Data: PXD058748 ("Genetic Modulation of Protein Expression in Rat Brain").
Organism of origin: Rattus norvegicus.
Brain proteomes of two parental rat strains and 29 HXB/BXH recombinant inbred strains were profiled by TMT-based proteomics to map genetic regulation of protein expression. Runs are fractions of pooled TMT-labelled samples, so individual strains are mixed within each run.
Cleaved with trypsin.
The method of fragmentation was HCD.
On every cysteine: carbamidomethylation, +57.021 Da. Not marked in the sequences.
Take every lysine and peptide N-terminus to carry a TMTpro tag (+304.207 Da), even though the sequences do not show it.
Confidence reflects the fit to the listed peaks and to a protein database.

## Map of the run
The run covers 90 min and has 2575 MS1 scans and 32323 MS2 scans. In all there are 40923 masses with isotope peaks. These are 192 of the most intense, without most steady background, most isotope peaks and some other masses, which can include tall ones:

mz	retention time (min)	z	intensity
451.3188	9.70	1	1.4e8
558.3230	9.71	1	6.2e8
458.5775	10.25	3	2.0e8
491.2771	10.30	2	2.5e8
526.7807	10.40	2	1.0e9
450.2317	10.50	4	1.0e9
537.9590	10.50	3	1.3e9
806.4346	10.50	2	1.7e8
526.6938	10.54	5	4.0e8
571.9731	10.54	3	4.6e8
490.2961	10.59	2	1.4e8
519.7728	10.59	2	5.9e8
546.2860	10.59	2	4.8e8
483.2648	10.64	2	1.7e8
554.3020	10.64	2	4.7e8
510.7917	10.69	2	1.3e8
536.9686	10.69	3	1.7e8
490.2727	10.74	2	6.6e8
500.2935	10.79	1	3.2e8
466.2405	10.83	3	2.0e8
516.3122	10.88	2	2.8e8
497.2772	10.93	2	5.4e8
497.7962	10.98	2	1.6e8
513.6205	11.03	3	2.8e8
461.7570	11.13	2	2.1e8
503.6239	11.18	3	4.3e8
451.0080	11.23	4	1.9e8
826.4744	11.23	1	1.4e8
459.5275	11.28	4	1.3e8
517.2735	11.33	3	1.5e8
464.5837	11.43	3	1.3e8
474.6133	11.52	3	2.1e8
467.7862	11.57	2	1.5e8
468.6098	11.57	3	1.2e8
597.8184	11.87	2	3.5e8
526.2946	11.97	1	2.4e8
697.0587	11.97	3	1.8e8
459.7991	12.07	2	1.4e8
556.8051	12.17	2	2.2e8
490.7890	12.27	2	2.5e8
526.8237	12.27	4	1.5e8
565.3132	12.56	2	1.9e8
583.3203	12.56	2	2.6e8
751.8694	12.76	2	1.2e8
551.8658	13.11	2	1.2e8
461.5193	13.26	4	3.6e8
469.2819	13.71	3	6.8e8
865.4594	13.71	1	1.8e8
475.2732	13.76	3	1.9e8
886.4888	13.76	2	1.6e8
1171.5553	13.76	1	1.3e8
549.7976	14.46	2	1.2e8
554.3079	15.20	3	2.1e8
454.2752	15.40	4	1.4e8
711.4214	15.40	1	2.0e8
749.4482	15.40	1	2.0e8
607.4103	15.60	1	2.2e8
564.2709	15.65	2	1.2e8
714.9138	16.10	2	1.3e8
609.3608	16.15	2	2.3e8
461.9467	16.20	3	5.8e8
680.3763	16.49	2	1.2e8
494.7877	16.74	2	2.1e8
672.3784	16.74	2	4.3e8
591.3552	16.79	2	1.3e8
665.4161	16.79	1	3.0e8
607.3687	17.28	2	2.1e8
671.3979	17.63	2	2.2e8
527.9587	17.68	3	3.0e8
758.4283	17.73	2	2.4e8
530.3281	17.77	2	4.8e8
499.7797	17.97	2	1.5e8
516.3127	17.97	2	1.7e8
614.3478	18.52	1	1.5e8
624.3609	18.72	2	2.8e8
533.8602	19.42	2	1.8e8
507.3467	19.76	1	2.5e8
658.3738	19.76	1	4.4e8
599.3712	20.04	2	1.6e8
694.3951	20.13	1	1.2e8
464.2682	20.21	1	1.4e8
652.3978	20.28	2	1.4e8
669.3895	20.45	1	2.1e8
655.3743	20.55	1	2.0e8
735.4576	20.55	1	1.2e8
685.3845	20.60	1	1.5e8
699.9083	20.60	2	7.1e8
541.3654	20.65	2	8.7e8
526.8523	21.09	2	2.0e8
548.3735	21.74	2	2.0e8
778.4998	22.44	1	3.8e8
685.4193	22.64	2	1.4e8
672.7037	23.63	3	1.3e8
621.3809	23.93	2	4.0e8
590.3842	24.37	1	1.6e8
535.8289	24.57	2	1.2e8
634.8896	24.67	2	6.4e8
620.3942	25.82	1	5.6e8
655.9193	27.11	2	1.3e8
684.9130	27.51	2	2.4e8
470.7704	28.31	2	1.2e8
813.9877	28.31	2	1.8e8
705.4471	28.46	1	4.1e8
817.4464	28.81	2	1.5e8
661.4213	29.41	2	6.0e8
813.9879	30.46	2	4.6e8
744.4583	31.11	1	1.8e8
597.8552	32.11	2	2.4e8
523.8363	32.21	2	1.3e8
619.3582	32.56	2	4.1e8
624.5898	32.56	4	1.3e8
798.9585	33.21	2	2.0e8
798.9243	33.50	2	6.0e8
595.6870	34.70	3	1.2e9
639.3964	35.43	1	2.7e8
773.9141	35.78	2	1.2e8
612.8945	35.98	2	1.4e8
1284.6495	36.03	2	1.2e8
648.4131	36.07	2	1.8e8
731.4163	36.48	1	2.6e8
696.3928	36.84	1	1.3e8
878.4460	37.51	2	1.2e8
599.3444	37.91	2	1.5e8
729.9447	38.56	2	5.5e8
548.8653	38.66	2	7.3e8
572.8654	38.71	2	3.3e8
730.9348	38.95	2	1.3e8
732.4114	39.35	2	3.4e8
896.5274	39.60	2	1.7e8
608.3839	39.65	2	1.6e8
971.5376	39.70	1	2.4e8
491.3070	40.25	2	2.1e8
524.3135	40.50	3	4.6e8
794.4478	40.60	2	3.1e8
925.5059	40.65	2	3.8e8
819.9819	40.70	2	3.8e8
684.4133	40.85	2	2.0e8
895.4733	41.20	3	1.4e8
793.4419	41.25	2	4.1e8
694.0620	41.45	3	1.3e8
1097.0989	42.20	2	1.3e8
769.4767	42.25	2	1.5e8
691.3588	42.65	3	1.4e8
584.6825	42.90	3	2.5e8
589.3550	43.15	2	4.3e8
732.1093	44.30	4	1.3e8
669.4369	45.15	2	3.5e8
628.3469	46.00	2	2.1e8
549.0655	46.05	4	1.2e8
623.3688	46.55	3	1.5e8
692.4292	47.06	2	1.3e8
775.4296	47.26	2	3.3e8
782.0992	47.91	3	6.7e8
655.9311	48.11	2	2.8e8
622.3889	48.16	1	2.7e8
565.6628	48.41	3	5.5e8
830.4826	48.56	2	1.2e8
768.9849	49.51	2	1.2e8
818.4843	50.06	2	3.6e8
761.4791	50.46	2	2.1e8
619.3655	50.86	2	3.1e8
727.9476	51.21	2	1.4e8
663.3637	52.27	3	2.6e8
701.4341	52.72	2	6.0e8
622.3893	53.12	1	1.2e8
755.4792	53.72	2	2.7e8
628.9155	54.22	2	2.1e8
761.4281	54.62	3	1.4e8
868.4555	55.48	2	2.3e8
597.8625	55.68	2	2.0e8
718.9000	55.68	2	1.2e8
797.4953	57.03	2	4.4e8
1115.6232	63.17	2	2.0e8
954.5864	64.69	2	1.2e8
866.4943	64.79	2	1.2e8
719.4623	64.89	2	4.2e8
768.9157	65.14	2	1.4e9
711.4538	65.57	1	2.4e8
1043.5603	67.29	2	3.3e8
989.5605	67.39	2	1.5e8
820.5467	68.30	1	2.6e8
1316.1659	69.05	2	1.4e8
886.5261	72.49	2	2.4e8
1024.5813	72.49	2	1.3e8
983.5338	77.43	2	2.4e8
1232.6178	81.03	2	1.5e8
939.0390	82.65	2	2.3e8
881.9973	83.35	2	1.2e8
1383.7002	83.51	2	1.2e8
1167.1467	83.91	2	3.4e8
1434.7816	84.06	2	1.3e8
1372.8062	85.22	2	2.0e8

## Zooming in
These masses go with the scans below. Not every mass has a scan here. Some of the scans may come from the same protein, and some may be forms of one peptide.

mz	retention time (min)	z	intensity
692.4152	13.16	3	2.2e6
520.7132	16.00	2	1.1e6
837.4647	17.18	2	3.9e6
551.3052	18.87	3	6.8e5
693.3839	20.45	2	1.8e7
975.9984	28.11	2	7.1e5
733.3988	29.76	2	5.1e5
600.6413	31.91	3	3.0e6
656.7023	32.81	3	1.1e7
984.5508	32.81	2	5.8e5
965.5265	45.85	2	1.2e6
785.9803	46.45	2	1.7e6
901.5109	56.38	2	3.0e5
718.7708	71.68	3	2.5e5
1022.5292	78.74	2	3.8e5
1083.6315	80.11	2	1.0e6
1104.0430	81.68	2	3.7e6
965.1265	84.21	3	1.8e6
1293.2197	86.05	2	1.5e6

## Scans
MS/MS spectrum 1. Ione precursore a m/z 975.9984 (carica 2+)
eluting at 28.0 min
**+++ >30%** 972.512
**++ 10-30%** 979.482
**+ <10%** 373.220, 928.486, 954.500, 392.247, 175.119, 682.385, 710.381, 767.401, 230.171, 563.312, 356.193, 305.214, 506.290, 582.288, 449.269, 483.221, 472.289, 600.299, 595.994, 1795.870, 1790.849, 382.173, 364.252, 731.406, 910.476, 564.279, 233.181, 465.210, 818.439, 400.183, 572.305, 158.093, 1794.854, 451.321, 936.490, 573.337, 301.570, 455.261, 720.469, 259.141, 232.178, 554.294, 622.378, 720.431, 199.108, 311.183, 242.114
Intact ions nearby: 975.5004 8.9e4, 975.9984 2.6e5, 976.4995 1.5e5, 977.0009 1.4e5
Peak assignments: y1-NH3+ = 158.093 | y1+ = 175.119 | internal PT = 199.108 | internal PGS = 242.114 | y2-NH3+ = 259.141 | intact tag = 305.214 | y3-NH3+ = 356.193 | a1+ = 364.252 | y3+ = 373.220 | b1+ = 392.247 | internal PGSGT = 400.183 | b2+ = 449.269 | y4-NH3+ = 455.261 | y4+ = 472.289 | b3+ = 506.290 | b4+ = 563.312 | y5+ = 573.337 | a5+ = 682.385 | b5+ = 710.381 | y7+ = 731.406 | b6+ = 767.401 | y8+ = 818.439 | y10-H2O+ = 954.500 | y10+ = 972.512 | b8+ = 979.482
Assignment: SGGGFGPDPGSGTTVPTR (secure)
Protein: SUMO specific peptidase 3 (Senp3, A0A8I6AGU4)

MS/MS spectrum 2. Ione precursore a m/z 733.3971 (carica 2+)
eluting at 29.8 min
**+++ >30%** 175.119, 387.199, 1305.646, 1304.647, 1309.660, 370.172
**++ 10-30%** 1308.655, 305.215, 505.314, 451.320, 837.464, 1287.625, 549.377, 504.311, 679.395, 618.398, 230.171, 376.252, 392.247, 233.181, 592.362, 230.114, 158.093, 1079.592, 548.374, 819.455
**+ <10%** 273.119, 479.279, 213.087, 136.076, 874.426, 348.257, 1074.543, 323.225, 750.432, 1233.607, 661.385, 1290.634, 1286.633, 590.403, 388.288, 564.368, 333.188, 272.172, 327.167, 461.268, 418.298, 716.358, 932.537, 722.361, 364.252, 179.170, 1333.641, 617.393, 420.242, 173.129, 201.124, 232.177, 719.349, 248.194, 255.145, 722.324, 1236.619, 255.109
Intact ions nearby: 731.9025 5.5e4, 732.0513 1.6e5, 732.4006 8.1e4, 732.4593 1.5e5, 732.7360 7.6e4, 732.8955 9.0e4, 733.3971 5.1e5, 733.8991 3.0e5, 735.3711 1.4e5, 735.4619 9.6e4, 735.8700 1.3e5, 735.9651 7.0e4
Peak assignments: y1-NH3+ = 158.093 | internal SL-CO = 173.129 | y1+ = 175.119 | internal SL = 201.124 | internal PD = 213.087 | y2-NH3+ = 273.119 | intact tag = 305.215 | a1+ = 364.252 | y3-NH3+ = 370.172 | y3+ = 387.199 | b1+ = 392.247 | b2-H2O+ = 461.268 | b2+ = 479.279 | a3+ = 564.368 | b3+ = 592.362 | b4-H2O+ = 661.385 | b4+ = 679.395 | y6+ = 716.358 | b5+ = 750.432 | b6-H2O+ = 819.455 | b6+ = 837.464 | y8+ = 874.426 | b7-H2O+ = 932.537 | y10+ = 1074.543 | b8+ = 1079.592
Assignment: SSLSASLEPDR (secure)
Protein: PTPRF interacting protein alpha 2 (Ppfia2, A0A8I6AM56)

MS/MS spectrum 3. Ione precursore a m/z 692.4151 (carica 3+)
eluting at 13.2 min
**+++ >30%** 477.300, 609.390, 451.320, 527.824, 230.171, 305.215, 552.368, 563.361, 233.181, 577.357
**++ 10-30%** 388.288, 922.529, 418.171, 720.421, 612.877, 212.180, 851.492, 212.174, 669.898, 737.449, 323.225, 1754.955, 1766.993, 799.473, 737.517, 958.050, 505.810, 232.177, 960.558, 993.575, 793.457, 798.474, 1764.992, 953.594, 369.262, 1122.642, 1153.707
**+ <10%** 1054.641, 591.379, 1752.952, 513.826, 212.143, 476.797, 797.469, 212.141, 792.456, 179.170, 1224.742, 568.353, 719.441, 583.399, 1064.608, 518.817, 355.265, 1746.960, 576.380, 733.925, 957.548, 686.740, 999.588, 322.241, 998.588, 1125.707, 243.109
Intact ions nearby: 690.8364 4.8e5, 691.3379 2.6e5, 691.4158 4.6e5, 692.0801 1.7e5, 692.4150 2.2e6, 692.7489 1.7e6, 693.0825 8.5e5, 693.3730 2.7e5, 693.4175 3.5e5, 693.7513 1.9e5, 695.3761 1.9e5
Peak assignments: internal NQ = 243.109 | intact tag = 305.215 | b1++ = 369.262 | y1+ = 451.320 | b3++ = 477.300 | b4-H2O++ = 518.817 | b4++ = 527.824 | y2+ = 552.368 | b5-H2O++ = 568.353 | b5++ = 577.357 | y3-H2O+ = 591.379 | y3+ = 609.390 | b6++ = 612.877 | b7++ = 669.898 | parent-NH3+++ = 686.740 | y4-H2O+ = 719.441 | y4-NH3+ = 720.421 | b8++ = 733.925 | y4+ = 737.449 | b1+ = 737.517 | y5+ = 851.492 | y6+ = 922.529 | b3+ = 953.594 | b4+ = 1054.641 | y8+ = 1122.642 | a5+ = 1125.707 | b5+ = 1153.707 | b6+ = 1224.742
Assignment: KTDTVANQGTK (secure)
Protein: Ribosome-binding protein 1 (Rrbp1, F1M853)

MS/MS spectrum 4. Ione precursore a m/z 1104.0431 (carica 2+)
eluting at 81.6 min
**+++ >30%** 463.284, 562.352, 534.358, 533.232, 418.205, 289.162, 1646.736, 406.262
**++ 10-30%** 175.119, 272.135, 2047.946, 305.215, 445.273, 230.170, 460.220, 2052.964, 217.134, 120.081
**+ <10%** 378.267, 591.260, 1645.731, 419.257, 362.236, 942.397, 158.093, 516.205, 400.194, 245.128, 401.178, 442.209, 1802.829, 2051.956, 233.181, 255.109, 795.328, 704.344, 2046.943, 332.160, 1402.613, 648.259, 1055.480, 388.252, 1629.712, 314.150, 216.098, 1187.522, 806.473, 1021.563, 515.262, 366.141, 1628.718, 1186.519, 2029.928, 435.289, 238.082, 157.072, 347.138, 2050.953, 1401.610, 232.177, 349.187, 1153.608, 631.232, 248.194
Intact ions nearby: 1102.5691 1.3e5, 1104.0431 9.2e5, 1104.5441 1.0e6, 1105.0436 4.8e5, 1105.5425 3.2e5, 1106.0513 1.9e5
Peak assignments: imm(F) = 120.081 | y1-NH3+ = 158.093 | y1+ = 175.119 | internal SQ = 216.098 | internal PF-CO = 217.134 | internal PF = 245.128 | y2-NH3+ = 272.135 | y2+ = 289.162 | intact tag = 305.215 | internal PFS-H2O = 314.150 | internal PFS = 332.160 | internal SQM = 347.138 | a1+ = 378.267 | y3-H2O+ = 400.194 | y3-NH3+ = 401.178 | b1+ = 406.262 | y3+ = 418.205 | a2+ = 435.289 | b2-H2O+ = 445.273 | internal PFSQ = 460.220 | b2+ = 463.284 | y4-NH3+ = 516.205 | y4+ = 533.232 | a3+ = 534.358 | b3+ = 562.352 | internal PFSQM = 591.260 | y5-NH3+ = 631.232 | y5+ = 648.259 | internal PFSQMI = 704.344 | y6+ = 795.328 | b5+ = 806.473 | y7+ = 942.397 | b7+ = 1021.563 | y8+ = 1055.480 | y9+ = 1186.519 | y9+ isotope = 1187.522 | y11+ = 1401.610 | y11+ isotope = 1402.613 | y13-NH3+ = 1628.718 | y13-NH3+ isotope = 1629.712 | y13+ = 1645.731
Assignment: TGVPFSQMIFFDDENR (secure)
Protein: Magnesium-dependent phosphatase 1 (Mdp1, D4A4U3)

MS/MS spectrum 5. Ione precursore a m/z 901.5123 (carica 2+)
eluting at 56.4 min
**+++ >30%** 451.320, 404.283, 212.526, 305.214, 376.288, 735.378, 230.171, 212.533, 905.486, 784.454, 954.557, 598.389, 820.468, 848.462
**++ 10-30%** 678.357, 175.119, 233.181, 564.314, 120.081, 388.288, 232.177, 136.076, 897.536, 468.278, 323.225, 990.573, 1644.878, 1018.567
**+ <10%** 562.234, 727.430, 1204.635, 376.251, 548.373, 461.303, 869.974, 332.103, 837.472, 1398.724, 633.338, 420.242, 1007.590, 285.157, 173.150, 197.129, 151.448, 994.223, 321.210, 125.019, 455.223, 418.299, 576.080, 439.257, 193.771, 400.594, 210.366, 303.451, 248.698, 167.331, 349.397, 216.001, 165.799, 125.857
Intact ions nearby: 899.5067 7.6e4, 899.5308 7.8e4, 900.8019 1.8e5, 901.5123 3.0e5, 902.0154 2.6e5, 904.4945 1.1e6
Peak assignments: imm(F) = 120.081 | internal NGI = 285.157 | intact tag = 305.214 | internal CNG = 332.103 | a1+ = 376.288 | b1+ = 404.283 | y1+ = 451.320 | b2+ = 564.314 | y2+ = 598.389 | b3+ = 678.357 | y3+ = 727.430 | b4+ = 735.378 | y4+ = 784.454 | a5+ = 820.468 | b5+ = 848.462 | y5+ = 897.536 | b6+ = 905.486 | y6+ = 954.557 | a7+ = 990.573 | b7+ = 1018.567 | b9+ = 1204.635
Assignment: VCNGIGIGEFK (secure)
Protein: Receptor protein-tyrosine kinase (Egfr, A0ABK0LZB0)

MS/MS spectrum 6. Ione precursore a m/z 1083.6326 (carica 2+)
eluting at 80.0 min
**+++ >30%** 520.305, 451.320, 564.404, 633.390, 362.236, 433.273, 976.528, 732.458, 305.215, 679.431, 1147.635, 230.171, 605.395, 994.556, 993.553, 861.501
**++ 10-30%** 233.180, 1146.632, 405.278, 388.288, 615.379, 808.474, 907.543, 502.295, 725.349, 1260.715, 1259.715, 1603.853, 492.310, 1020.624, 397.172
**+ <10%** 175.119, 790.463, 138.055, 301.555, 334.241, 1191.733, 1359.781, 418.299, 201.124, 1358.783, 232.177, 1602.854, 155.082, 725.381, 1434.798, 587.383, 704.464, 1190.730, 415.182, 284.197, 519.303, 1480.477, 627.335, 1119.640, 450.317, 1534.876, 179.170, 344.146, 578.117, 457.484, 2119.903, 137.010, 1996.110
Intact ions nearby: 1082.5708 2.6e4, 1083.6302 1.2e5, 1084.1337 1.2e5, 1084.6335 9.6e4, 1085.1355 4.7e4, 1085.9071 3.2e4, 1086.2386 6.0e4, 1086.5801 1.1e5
Peak assignments: internal AVL = 284.197 | intact tag = 305.215 | internal VED = 344.146 | y1+ = 451.320 | y2+ = 564.404 | y3+ = 679.431 | y4-H2O+ = 790.463 | y4+ = 808.474 | y5+ = 907.543 | b9+ = 1259.715 | b9+ isotope = 1260.715 | b10+ = 1358.783 | b10+ isotope = 1359.781 | b12+ = 1602.854 | b12+ isotope = 1603.853
Assignment: EAVLNELVSVEDLK (favoured)
Protein: Mitochondrial fission 1 protein (Fis1, P84817), if the peptide is right

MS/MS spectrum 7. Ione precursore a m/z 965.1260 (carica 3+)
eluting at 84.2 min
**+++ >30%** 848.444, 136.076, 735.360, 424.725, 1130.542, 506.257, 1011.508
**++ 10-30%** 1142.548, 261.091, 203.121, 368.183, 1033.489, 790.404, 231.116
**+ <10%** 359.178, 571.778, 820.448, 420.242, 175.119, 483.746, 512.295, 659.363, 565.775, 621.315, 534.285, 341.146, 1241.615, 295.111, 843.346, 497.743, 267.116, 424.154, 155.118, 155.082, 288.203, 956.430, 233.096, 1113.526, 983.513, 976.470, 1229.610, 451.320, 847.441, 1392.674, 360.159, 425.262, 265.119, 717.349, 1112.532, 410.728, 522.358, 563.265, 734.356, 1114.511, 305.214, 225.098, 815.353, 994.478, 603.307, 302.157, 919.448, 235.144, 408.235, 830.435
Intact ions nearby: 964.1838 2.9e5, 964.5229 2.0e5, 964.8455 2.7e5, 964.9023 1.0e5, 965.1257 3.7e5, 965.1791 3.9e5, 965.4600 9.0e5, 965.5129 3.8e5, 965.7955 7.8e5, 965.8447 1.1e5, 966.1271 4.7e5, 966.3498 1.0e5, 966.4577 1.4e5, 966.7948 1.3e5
Peak assignments: imm(Y) = 136.076 | internal PG = 155.082 | y1+ = 175.119 | internal MV-CO = 203.121 | internal SH = 225.098 | internal MV = 231.116 | internal ME-CO = 233.096 | internal ME = 261.091 | internal YM-CO = 267.116 | y2+ = 288.203 | internal YM = 295.111 | intact tag = 305.214 | internal PGGE = 341.146 | internal VME = 360.159 | y3-NH3+ = 408.235 | b1+ = 420.242 | internal MEY = 424.154 | y3+ = 425.262 | y4+ = 512.295 | b2+ = 534.285 | y10++ = 565.775 | b3-H2O+ = 603.307 | b3+ = 621.315 | y5+ = 659.363 | b4-H2O+ = 717.349 | b4+ = 735.360 | y6+ = 790.404 | a5+ = 820.448 | b5-H2O+ = 830.435 | b5+ = 848.444 | y7+ = 919.448 | y8+ = 976.470 | a6+ = 983.513 | b6-NH3+ = 994.478 | b6+ = 1011.508 | y9+ = 1033.489 | y10-H2O+ = 1112.532 | y10-NH3+ = 1113.526 | y10+ = 1130.542 | b7+ = 1142.548 | y11+ = 1229.610 | b8+ = 1241.615 | y12+ = 1392.674
Assignment: DNSNLYMVMEYVPGGEMFSHLR (secure)
Protein: cAMP-dependent protein kinase catalytic subunit beta (Prkacb, P68182) (or a close relative)

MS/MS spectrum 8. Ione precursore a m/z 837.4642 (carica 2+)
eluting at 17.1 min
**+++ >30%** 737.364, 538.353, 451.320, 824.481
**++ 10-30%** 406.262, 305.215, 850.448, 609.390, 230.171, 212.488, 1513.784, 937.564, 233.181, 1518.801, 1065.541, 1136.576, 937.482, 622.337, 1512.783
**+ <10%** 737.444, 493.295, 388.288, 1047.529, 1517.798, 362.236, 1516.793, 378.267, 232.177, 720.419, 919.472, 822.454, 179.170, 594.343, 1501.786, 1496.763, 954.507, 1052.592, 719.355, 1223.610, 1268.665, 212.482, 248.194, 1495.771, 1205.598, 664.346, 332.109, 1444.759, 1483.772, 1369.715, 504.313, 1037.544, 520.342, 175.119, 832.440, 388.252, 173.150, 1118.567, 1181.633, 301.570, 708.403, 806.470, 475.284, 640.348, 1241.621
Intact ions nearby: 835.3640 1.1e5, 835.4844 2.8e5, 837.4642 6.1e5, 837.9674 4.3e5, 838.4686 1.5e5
Peak assignments: intact tag = 305.215 | internal SED = 332.109 | a1+ = 378.267 | b1+ = 406.262 | y1+ = 451.320 | b2-H2O+ = 475.284 | b2+ = 493.295 | y2-H2O+ = 520.342 | y2+ = 538.353 | a3+ = 594.343 | y3+ = 609.390 | b3+ = 622.337 | b4-H2O+ = 719.355 | y4-NH3+ = 720.419 | b4+ = 737.364 | y4+ = 737.444 | y5-H2O+ = 806.470 | a5+ = 822.454 | y5+ = 824.481 | b5-H2O+ = 832.440 | b5+ = 850.448 | b6-H2O+ = 919.472 | b6+ = 937.482 | y6+ = 937.564 | a7+ = 1037.544 | b7-H2O+ = 1047.529 | y7+ = 1052.592 | b7+ = 1065.541 | b8-H2O+ = 1118.567 | b8+ = 1136.576 | y8+ = 1181.633 | b9-H2O+ = 1205.598 | b9+ = 1223.610 | y9+ = 1268.665
Assignment: TSEDISQASK (secure)
Protein: Actin binding LIM protein family, member 3 (Ablim3, A0ABK0M3S5)

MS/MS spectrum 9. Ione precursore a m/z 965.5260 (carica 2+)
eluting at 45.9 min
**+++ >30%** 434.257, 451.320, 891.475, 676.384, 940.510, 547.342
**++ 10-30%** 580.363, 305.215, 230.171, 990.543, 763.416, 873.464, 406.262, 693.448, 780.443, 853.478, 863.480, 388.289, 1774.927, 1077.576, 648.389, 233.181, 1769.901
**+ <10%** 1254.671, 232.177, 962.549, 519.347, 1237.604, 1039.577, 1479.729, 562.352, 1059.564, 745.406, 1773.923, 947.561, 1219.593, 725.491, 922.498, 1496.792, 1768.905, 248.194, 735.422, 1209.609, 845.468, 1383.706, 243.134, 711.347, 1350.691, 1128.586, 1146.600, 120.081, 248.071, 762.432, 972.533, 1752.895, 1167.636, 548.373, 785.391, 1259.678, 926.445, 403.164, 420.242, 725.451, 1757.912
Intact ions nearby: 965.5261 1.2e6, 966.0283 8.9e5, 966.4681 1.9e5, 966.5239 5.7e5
Peak assignments: internal LE = 243.134 | internal SC = 248.071 | intact tag = 305.215 | internal CLE = 403.164 | a1+ = 406.262 | b1+ = 434.257 | y1+ = 451.320 | a2+ = 519.347 | b2+ = 547.342 | y2-H2O+ = 562.352 | y2+ = 580.363 | a3+ = 648.389 | b3+ = 676.384 | y3+ = 693.448 | a4+ = 735.422 | b4-H2O+ = 745.406 | b4+ = 763.416 | y4+ = 853.478 | a5+ = 863.480 | b5-H2O+ = 873.464 | b5+ = 891.475 | y5-H2O+ = 922.498 | y5+ = 940.510 | a6+ = 962.549 | b6-H2O+ = 972.533 | b6+ = 990.543 | y6+ = 1039.577 | b7-H2O+ = 1059.564 | b7+ = 1077.576 | y7+ = 1167.636 | a8+ = 1209.609 | b8-H2O+ = 1219.593 | b8+ = 1237.604 | y8+ = 1254.671 | b9+ = 1350.691 | y9+ = 1383.706 | b10+ = 1479.729 | y10+ = 1496.792
Assignment: ELESQVSCLEK (secure)
Protein: Ribosome-binding protein 1 (Rrbp1, F1M853)

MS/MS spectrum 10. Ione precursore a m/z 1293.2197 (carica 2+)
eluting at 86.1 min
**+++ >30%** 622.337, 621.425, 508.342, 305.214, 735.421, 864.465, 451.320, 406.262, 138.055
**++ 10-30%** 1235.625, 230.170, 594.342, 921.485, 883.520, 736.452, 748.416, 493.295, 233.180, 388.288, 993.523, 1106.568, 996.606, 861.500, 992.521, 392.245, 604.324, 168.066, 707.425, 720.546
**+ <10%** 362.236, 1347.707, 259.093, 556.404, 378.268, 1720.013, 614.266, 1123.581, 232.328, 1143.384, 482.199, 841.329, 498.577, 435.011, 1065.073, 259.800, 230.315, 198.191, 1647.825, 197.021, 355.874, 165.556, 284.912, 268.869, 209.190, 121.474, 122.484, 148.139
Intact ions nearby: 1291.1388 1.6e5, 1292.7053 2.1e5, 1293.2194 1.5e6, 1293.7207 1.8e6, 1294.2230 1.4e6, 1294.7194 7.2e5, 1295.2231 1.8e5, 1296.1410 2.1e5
Peak assignments: intact tag = 305.214 | a1+ = 378.268 | b1+ = 406.262 | y1+ = 451.320 | b2+ = 493.295 | y2+ = 508.342 | a3+ = 594.342 | b3-H2O+ = 604.324 | y3+ = 621.425 | b3+ = 622.337 | a4+ = 707.425 | b4+ = 735.421 | y4+ = 736.452 | y13++ = 861.500 | b5+ = 864.465 | y5+ = 883.520 | b6+ = 921.485 | b7+ = 992.521 | b7+ isotope = 993.523 | y6+ = 996.606 | b8+ = 1106.568 | b10+ = 1347.707
Assignment: TSEIEGANQLLELFDLGK (secure)
Protein: Magnesium-dependent phosphatase 1 (Mdp1, D4A4U3)

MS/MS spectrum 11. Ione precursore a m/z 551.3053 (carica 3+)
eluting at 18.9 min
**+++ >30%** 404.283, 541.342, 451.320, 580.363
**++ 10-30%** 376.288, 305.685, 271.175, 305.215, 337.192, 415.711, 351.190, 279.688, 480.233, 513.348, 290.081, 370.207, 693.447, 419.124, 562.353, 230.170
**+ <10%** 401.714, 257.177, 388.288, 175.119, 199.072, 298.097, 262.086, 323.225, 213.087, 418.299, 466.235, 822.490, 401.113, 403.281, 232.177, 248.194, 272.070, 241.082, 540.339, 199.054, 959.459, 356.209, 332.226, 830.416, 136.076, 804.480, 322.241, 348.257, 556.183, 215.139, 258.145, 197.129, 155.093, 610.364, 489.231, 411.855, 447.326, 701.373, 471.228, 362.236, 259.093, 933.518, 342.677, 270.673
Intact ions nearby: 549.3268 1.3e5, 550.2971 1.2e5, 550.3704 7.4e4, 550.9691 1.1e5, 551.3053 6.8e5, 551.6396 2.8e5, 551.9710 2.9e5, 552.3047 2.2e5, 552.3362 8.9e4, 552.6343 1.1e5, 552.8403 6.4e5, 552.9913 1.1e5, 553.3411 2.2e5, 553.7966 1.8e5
Peak assignments: internal EE-H2O = 241.082 | internal EE = 259.093 | internal CE-CO = 262.086 | b2++ = 271.175 | internal CE-H2O = 272.070 | internal CE = 290.081 | internal HC = 298.097 | intact tag = 305.215 | b3++ = 351.190 | a1+ = 376.288 | internal CEE-H2O = 401.113 | b1+ = 404.283 | b4++ = 415.711 | internal CEE = 419.124 | y1+ = 451.320 | b5-H2O++ = 471.228 | b5++ = 480.233 | a2+ = 513.348 | b2+ = 541.342 | internal HCEE = 556.183 | y2-H2O+ = 562.353 | y2+ = 580.363 | y3+ = 693.447 | b3+ = 701.373 | y4-H2O+ = 804.480 | y4+ = 822.490 | b4+ = 830.416 | y5-H2O+ = 933.518 | b5+ = 959.459
Assignment: VHCEELEK (secure)
Protein: Hook microtubule-tethering protein 1 (Hook1, A0ABK0LH30)

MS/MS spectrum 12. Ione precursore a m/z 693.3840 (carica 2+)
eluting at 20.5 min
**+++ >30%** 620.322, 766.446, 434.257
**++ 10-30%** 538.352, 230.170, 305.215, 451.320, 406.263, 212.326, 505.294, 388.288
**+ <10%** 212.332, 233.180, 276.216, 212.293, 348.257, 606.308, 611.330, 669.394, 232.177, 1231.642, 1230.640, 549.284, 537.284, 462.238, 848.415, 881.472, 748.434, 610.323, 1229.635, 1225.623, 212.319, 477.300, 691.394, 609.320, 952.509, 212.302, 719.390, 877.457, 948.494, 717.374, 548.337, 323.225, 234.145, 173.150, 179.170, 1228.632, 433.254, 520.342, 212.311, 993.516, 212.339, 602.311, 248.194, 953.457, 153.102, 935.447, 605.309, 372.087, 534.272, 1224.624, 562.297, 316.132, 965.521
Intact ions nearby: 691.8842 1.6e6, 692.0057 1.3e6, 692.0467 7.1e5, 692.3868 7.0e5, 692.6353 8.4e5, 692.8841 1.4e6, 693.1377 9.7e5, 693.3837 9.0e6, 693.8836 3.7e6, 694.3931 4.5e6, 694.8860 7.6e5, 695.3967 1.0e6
Peak assignments: intact tag = 305.215 | internal PMS = 316.132 | a1+ = 406.263 | b1+ = 434.257 | y1+ = 451.320 | a2+ = 477.300 | b2+ = 505.294 | y2-H2O+ = 520.342 | y2+ = 538.352 | b3-H2O+ = 602.311 | b3+ = 620.322 | y3+ = 669.394 | b4+ = 717.374 | y4-H2O+ = 748.434 | y4+ = 766.446 | b5+ = 848.415 | y5+ = 881.472 | b6+ = 935.447 | y6+ = 952.509
Assignment: EADPMSK (secure)
Protein: Synaptobrevin homolog YKT6 (Ykt6, Q5EGY4)

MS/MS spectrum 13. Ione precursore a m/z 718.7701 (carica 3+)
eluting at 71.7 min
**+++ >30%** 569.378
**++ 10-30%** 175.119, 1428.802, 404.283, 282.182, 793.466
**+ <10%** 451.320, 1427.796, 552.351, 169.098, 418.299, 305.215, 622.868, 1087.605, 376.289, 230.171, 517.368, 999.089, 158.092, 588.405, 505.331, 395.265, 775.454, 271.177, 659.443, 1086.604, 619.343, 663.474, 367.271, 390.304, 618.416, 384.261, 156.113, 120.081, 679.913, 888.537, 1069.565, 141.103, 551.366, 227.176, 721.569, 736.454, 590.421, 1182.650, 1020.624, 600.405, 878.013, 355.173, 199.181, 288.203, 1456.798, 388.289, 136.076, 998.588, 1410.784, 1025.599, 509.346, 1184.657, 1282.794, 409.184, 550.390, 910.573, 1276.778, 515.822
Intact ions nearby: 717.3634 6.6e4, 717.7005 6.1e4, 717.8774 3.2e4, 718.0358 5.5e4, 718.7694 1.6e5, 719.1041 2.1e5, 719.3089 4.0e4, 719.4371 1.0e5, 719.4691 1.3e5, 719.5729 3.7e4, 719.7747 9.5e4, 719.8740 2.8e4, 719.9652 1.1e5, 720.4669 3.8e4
Peak assignments: internal PA-CO = 141.103 | y1-NH3+ = 158.092 | internal PA = 169.098 | y1+ = 175.119 | internal IL-CO = 199.181 | internal IL = 227.176 | y2-NH3+ = 271.177 | internal PAL = 282.182 | y2+ = 288.203 | intact tag = 305.215 | a1+ = 376.289 | y3-NH3+ = 384.261 | internal PALL = 395.265 | b1+ = 404.283 | b7++ = 515.822 | b2+ = 517.368 | y5-NH3+ = 552.351 | y5+ = 569.378 | b3+ = 588.405 | b9++ = 622.868 | b4+ = 659.443 | b12++ = 793.466 | y8+ = 910.573 | y9+ = 1025.599
Assignment: VIAATNRVDILDPALLR (secure)
Protein: 26S proteasome regulatory subunit 6A (Psmc3, Q63569)

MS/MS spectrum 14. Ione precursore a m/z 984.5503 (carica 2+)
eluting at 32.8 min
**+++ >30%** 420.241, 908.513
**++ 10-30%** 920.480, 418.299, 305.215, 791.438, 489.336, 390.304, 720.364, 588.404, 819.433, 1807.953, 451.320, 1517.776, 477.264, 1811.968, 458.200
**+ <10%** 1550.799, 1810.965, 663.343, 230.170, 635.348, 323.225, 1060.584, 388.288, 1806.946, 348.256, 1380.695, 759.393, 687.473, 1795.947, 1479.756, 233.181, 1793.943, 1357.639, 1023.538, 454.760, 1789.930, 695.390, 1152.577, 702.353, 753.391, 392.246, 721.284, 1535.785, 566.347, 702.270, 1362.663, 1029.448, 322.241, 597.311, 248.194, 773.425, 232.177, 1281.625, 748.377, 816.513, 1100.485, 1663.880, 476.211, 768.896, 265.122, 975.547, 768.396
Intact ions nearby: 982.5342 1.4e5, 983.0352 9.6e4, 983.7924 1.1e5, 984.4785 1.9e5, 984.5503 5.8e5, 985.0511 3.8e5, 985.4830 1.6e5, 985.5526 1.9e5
Peak assignments: intact tag = 305.215 | a1+ = 390.304 | b1+ = 418.299 | y1+ = 451.320 | internal EDGR = 458.200 | b2+ = 489.336 | y2+ = 566.347 | b3+ = 588.404 | b4+ = 687.473 | y3+ = 695.390 | b11++ = 759.393 | b5+ = 816.513 | y5+ = 908.513 | parent-H2O++ = 975.547 | y6+ = 1023.538 | b7+ = 1060.584 | y7+ = 1152.577 | y8+ = 1281.625 | y9+ = 1380.695 | y10+ = 1479.756 | b11+ = 1517.776 | y11+ = 1550.799
Assignment: IAVVEEDGREDK (secure)
Protein: PTPRF interacting protein alpha 2 (Ppfia2, A0A8I6AM56)

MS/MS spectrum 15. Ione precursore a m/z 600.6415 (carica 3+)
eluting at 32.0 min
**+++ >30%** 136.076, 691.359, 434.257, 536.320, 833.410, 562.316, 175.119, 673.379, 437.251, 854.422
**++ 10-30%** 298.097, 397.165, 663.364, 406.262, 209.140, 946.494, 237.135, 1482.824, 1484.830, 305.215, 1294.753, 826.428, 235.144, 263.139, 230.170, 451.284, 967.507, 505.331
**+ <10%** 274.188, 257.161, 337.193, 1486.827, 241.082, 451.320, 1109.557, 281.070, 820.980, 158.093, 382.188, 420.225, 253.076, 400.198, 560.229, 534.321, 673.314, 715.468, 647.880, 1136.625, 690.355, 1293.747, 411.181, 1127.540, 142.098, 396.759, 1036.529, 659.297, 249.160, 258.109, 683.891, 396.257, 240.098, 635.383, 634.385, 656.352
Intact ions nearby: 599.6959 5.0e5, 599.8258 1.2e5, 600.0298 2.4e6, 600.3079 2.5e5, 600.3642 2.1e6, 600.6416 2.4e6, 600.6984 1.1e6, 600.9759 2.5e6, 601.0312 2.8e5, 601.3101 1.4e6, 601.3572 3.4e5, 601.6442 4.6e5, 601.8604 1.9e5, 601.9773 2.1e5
Peak assignments: imm(Y) = 136.076 | y1-NH3+ = 158.093 | y1+ = 175.119 | internal HV-CO = 209.140 | internal VY-CO = 235.144 | internal HV = 237.135 | internal QE-H2O = 240.098 | y2-NH3+ = 257.161 | internal QE = 258.109 | internal VY = 263.139 | y2+ = 274.188 | internal CH = 298.097 | intact tag = 305.215 | y5++ = 337.193 | internal CHV = 397.165 | internal HVY = 400.198 | a1+ = 406.262 | internal LCH = 411.181 | y3-NH3+ = 420.225 | b1+ = 434.257 | y3+ = 437.251 | a2+ = 534.321 | y4+ = 536.320 | internal CHVY = 560.229 | b2+ = 562.316 | y5-NH3+ = 656.352 | a3+ = 663.364 | y5+ = 673.379 | b3+ = 691.359 | a4+ = 826.428 | y6+ = 833.410 | b4+ = 854.422 | y7+ = 946.494 | b5+ = 967.507 | y8+ = 1109.557 | b6+ = 1127.540
Assignment: EQEYLCHVYVR (secure)
Protein: Synaptobrevin homolog YKT6 (Ykt6, Q5EGY4)

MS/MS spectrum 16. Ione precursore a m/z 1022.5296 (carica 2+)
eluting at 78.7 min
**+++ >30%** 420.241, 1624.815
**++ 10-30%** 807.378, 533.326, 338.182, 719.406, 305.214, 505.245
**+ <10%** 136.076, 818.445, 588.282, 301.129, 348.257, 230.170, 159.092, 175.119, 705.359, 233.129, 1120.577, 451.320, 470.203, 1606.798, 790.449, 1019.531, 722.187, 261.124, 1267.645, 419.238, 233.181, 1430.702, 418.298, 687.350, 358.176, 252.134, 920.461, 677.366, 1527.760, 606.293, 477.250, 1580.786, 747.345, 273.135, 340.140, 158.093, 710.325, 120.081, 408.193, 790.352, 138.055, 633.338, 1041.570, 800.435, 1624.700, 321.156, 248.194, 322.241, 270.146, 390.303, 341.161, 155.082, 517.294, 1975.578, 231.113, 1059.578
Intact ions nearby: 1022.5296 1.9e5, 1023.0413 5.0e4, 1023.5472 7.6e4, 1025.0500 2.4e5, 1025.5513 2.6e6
Peak assignments: imm(F) = 120.081 | imm(Y) = 136.076 | internal PG = 155.082 | y1-NH3+ = 158.093 | imm(W) = 159.092 | y1+ = 175.119 | internal PY-CO = 233.129 | internal PY = 261.124 | intact tag = 305.214 | y2-NH3+ = 321.156 | y2+ = 338.182 | internal PGW = 341.161 | internal PPY = 358.176 | internal PYF = 408.193 | b1+ = 420.241 | internal PGWE = 470.203 | internal PPYF = 505.245 | b2+ = 517.294 | internal PPYFT = 606.293 | internal PPYFTV = 705.359 | y5+ = 710.325 | y6-NH3+ = 790.352 | y6+ = 807.378 | y7+ = 920.461 | y8+ = 1019.531 | y9+ = 1120.577 | y10+ = 1267.645 | y11+ = 1430.702 | y12+ = 1527.760 | y13-H2O+ = 1606.798 | y13+ = 1624.815
Assignment: DPPYFTVLPGWEYR (secure)
Protein: Protein turtle homolog B (Igsf9b, D3ZB51)

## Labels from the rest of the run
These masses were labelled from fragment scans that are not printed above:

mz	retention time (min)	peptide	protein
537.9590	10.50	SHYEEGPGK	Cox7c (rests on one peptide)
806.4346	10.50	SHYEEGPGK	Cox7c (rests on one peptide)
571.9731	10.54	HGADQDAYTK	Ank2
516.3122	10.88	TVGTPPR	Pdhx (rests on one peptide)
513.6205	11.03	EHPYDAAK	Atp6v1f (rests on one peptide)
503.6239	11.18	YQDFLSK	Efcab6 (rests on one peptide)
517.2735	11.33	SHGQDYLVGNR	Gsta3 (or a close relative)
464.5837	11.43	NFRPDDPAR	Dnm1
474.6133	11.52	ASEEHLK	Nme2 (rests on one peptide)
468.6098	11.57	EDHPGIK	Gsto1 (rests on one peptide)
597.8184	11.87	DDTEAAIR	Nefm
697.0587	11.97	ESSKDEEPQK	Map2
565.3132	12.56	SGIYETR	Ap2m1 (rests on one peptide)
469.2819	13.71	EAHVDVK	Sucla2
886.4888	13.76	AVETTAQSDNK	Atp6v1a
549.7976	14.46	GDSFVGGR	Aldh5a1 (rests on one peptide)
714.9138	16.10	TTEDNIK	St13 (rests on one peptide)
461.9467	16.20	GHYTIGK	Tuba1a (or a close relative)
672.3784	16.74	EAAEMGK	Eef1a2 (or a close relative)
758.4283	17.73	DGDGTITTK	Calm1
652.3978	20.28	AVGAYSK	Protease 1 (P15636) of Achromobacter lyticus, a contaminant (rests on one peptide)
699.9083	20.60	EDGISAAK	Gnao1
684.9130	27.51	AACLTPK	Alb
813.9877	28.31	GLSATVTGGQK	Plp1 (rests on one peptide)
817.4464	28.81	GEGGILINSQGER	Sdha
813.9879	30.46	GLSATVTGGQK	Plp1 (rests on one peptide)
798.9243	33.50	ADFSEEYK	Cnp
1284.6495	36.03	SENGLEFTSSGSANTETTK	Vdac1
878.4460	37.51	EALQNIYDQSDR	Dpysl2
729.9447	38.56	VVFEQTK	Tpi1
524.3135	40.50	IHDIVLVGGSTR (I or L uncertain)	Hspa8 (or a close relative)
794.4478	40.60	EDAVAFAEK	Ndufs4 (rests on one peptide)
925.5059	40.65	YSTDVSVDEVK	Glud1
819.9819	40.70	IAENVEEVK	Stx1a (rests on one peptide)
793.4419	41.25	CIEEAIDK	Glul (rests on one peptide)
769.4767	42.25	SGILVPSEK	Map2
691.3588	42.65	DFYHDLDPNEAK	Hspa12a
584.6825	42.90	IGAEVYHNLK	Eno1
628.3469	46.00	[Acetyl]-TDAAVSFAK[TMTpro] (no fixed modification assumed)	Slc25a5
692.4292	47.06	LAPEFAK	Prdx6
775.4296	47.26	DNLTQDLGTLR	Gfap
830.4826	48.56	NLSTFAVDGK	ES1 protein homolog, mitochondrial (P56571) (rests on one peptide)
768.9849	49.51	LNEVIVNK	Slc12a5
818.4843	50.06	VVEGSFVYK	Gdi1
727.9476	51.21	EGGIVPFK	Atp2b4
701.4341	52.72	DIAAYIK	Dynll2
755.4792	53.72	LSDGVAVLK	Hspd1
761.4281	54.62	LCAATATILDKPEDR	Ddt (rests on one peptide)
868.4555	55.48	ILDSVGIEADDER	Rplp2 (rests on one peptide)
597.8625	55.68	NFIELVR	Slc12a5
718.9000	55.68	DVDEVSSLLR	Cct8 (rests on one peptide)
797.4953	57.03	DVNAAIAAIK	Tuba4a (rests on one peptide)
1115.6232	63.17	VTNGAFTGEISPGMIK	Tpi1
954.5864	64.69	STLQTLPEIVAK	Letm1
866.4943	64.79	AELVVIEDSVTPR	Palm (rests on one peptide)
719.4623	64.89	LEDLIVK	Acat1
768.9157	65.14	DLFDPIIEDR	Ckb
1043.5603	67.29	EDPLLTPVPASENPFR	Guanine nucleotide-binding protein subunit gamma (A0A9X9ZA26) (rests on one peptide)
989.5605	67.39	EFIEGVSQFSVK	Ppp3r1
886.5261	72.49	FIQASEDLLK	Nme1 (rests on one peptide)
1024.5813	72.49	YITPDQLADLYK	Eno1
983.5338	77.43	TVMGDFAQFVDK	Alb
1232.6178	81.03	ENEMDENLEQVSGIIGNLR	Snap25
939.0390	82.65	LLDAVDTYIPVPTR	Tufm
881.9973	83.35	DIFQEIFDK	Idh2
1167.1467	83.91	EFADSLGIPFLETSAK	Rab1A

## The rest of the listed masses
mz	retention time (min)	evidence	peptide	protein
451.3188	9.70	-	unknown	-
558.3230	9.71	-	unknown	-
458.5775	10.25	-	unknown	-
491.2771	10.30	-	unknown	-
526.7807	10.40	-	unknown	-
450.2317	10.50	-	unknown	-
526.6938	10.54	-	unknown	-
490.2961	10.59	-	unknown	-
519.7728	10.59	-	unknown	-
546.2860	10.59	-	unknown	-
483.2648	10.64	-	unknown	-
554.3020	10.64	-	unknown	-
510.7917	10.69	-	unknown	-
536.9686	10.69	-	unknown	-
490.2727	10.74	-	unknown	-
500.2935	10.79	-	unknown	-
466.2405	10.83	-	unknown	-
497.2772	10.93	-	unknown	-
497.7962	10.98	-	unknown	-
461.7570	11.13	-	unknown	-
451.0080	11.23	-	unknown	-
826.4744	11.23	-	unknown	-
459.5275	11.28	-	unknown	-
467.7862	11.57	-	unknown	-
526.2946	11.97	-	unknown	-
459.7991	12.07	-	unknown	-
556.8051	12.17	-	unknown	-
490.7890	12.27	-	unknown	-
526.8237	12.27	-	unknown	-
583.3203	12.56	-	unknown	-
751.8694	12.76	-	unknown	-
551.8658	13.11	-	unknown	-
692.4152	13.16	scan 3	KTDTVANQGTK	Rrbp1
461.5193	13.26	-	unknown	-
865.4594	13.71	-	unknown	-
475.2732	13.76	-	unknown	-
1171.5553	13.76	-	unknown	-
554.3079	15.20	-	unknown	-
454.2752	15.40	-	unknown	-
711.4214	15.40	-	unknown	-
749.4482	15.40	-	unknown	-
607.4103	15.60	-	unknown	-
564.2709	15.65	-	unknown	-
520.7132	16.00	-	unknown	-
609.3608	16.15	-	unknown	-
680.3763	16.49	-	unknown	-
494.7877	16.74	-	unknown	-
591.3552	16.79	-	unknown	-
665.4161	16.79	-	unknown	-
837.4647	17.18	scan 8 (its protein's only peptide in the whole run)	TSEDISQASK	Ablim3 (rests on one peptide)
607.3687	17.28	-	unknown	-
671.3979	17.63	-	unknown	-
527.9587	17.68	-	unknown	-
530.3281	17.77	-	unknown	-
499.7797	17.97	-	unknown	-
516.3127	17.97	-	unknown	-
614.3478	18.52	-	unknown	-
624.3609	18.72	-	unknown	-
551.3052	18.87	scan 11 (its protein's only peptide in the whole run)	VHCEELEK	Hook1 (rests on one peptide)
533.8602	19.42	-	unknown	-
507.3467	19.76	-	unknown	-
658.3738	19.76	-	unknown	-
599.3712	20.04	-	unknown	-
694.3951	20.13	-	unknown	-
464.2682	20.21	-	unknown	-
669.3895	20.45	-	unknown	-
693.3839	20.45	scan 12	EADPMSK	Ykt6
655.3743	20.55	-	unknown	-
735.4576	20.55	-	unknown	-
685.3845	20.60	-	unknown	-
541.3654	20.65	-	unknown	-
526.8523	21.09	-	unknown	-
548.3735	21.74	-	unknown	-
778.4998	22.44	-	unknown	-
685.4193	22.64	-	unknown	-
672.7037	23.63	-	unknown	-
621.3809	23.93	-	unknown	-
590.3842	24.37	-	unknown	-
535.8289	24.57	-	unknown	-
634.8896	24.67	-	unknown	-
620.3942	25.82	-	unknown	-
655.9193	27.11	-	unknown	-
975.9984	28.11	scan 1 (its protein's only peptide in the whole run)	SGGGFGPDPGSGTTVPTR	Senp3 (rests on one peptide)
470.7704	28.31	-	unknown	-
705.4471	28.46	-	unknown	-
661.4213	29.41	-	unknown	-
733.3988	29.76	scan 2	SSLSASLEPDR	Ppfia2
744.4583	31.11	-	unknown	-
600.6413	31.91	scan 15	EQEYLCHVYVR	Ykt6
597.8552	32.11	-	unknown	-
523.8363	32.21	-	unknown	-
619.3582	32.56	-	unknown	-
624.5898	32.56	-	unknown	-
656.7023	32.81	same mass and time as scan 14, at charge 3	IAVVEEDGREDK	Ppfia2
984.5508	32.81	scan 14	IAVVEEDGREDK	Ppfia2
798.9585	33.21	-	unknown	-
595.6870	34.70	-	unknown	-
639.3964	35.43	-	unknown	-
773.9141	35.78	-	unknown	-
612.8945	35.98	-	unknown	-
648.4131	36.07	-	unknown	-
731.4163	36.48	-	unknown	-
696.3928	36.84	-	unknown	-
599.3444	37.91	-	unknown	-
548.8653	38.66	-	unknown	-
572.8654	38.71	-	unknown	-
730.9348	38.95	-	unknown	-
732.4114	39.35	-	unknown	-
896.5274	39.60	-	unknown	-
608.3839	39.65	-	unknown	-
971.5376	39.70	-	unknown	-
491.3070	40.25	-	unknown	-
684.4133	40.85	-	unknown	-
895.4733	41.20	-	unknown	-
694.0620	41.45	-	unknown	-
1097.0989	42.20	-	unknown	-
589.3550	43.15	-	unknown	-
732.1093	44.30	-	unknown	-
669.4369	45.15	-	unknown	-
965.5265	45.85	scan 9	ELESQVSCLEK	Rrbp1
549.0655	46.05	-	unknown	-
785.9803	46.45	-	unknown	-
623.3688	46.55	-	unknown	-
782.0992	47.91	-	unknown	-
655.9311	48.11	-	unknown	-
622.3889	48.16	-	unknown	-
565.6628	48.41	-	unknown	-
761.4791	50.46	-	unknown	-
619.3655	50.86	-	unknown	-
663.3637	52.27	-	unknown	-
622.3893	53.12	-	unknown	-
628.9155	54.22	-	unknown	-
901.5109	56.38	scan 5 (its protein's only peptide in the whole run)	VCNGIGIGEFK	Egfr (rests on one peptide)
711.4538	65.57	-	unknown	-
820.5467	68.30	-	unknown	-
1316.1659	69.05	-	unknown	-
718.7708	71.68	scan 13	VIAATNRVDILDPALLR	Psmc3
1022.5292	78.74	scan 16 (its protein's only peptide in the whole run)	DPPYFTVLPGWEYR	Igsf9b (rests on one peptide)
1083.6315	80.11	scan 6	EAVLNELVSVEDLK (uncertain)	Fis1, if the peptide is right
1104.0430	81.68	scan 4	TGVPFSQMIFFDDENR	Mdp1
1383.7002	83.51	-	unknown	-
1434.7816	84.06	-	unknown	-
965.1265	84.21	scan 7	DNSNLYMVMEYVPGGEMFSHLR	Prkacb (or a close relative)
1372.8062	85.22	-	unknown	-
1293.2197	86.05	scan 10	TSEIEGANQLLELFDLGK	Mdp1

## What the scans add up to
- Scans 2 and 14: 2 peptides of PTPRF interacting protein alpha 2 (Ppfia2, A0A8I6AM56). These scans cover residues 759-770 and 802-812 of its 1261 residues.
- Scans 3 and 9: 2 peptides of Ribosome-binding protein 1 (Rrbp1, F1M853). These scans cover residues 591-601 and 1038-1048 of its 1453 residues.
- Scans 4 and 10: 2 peptides of Magnesium-dependent phosphatase 1 (Mdp1, D4A4U3). These scans cover residues 71-88 and 111-126 of its 236 residues.
- Scans 12 and 15: 2 peptides of Synaptobrevin homolog YKT6 (Ykt6, Q5EGY4). These scans cover residues 61-71 and 135-141 of its 198 residues.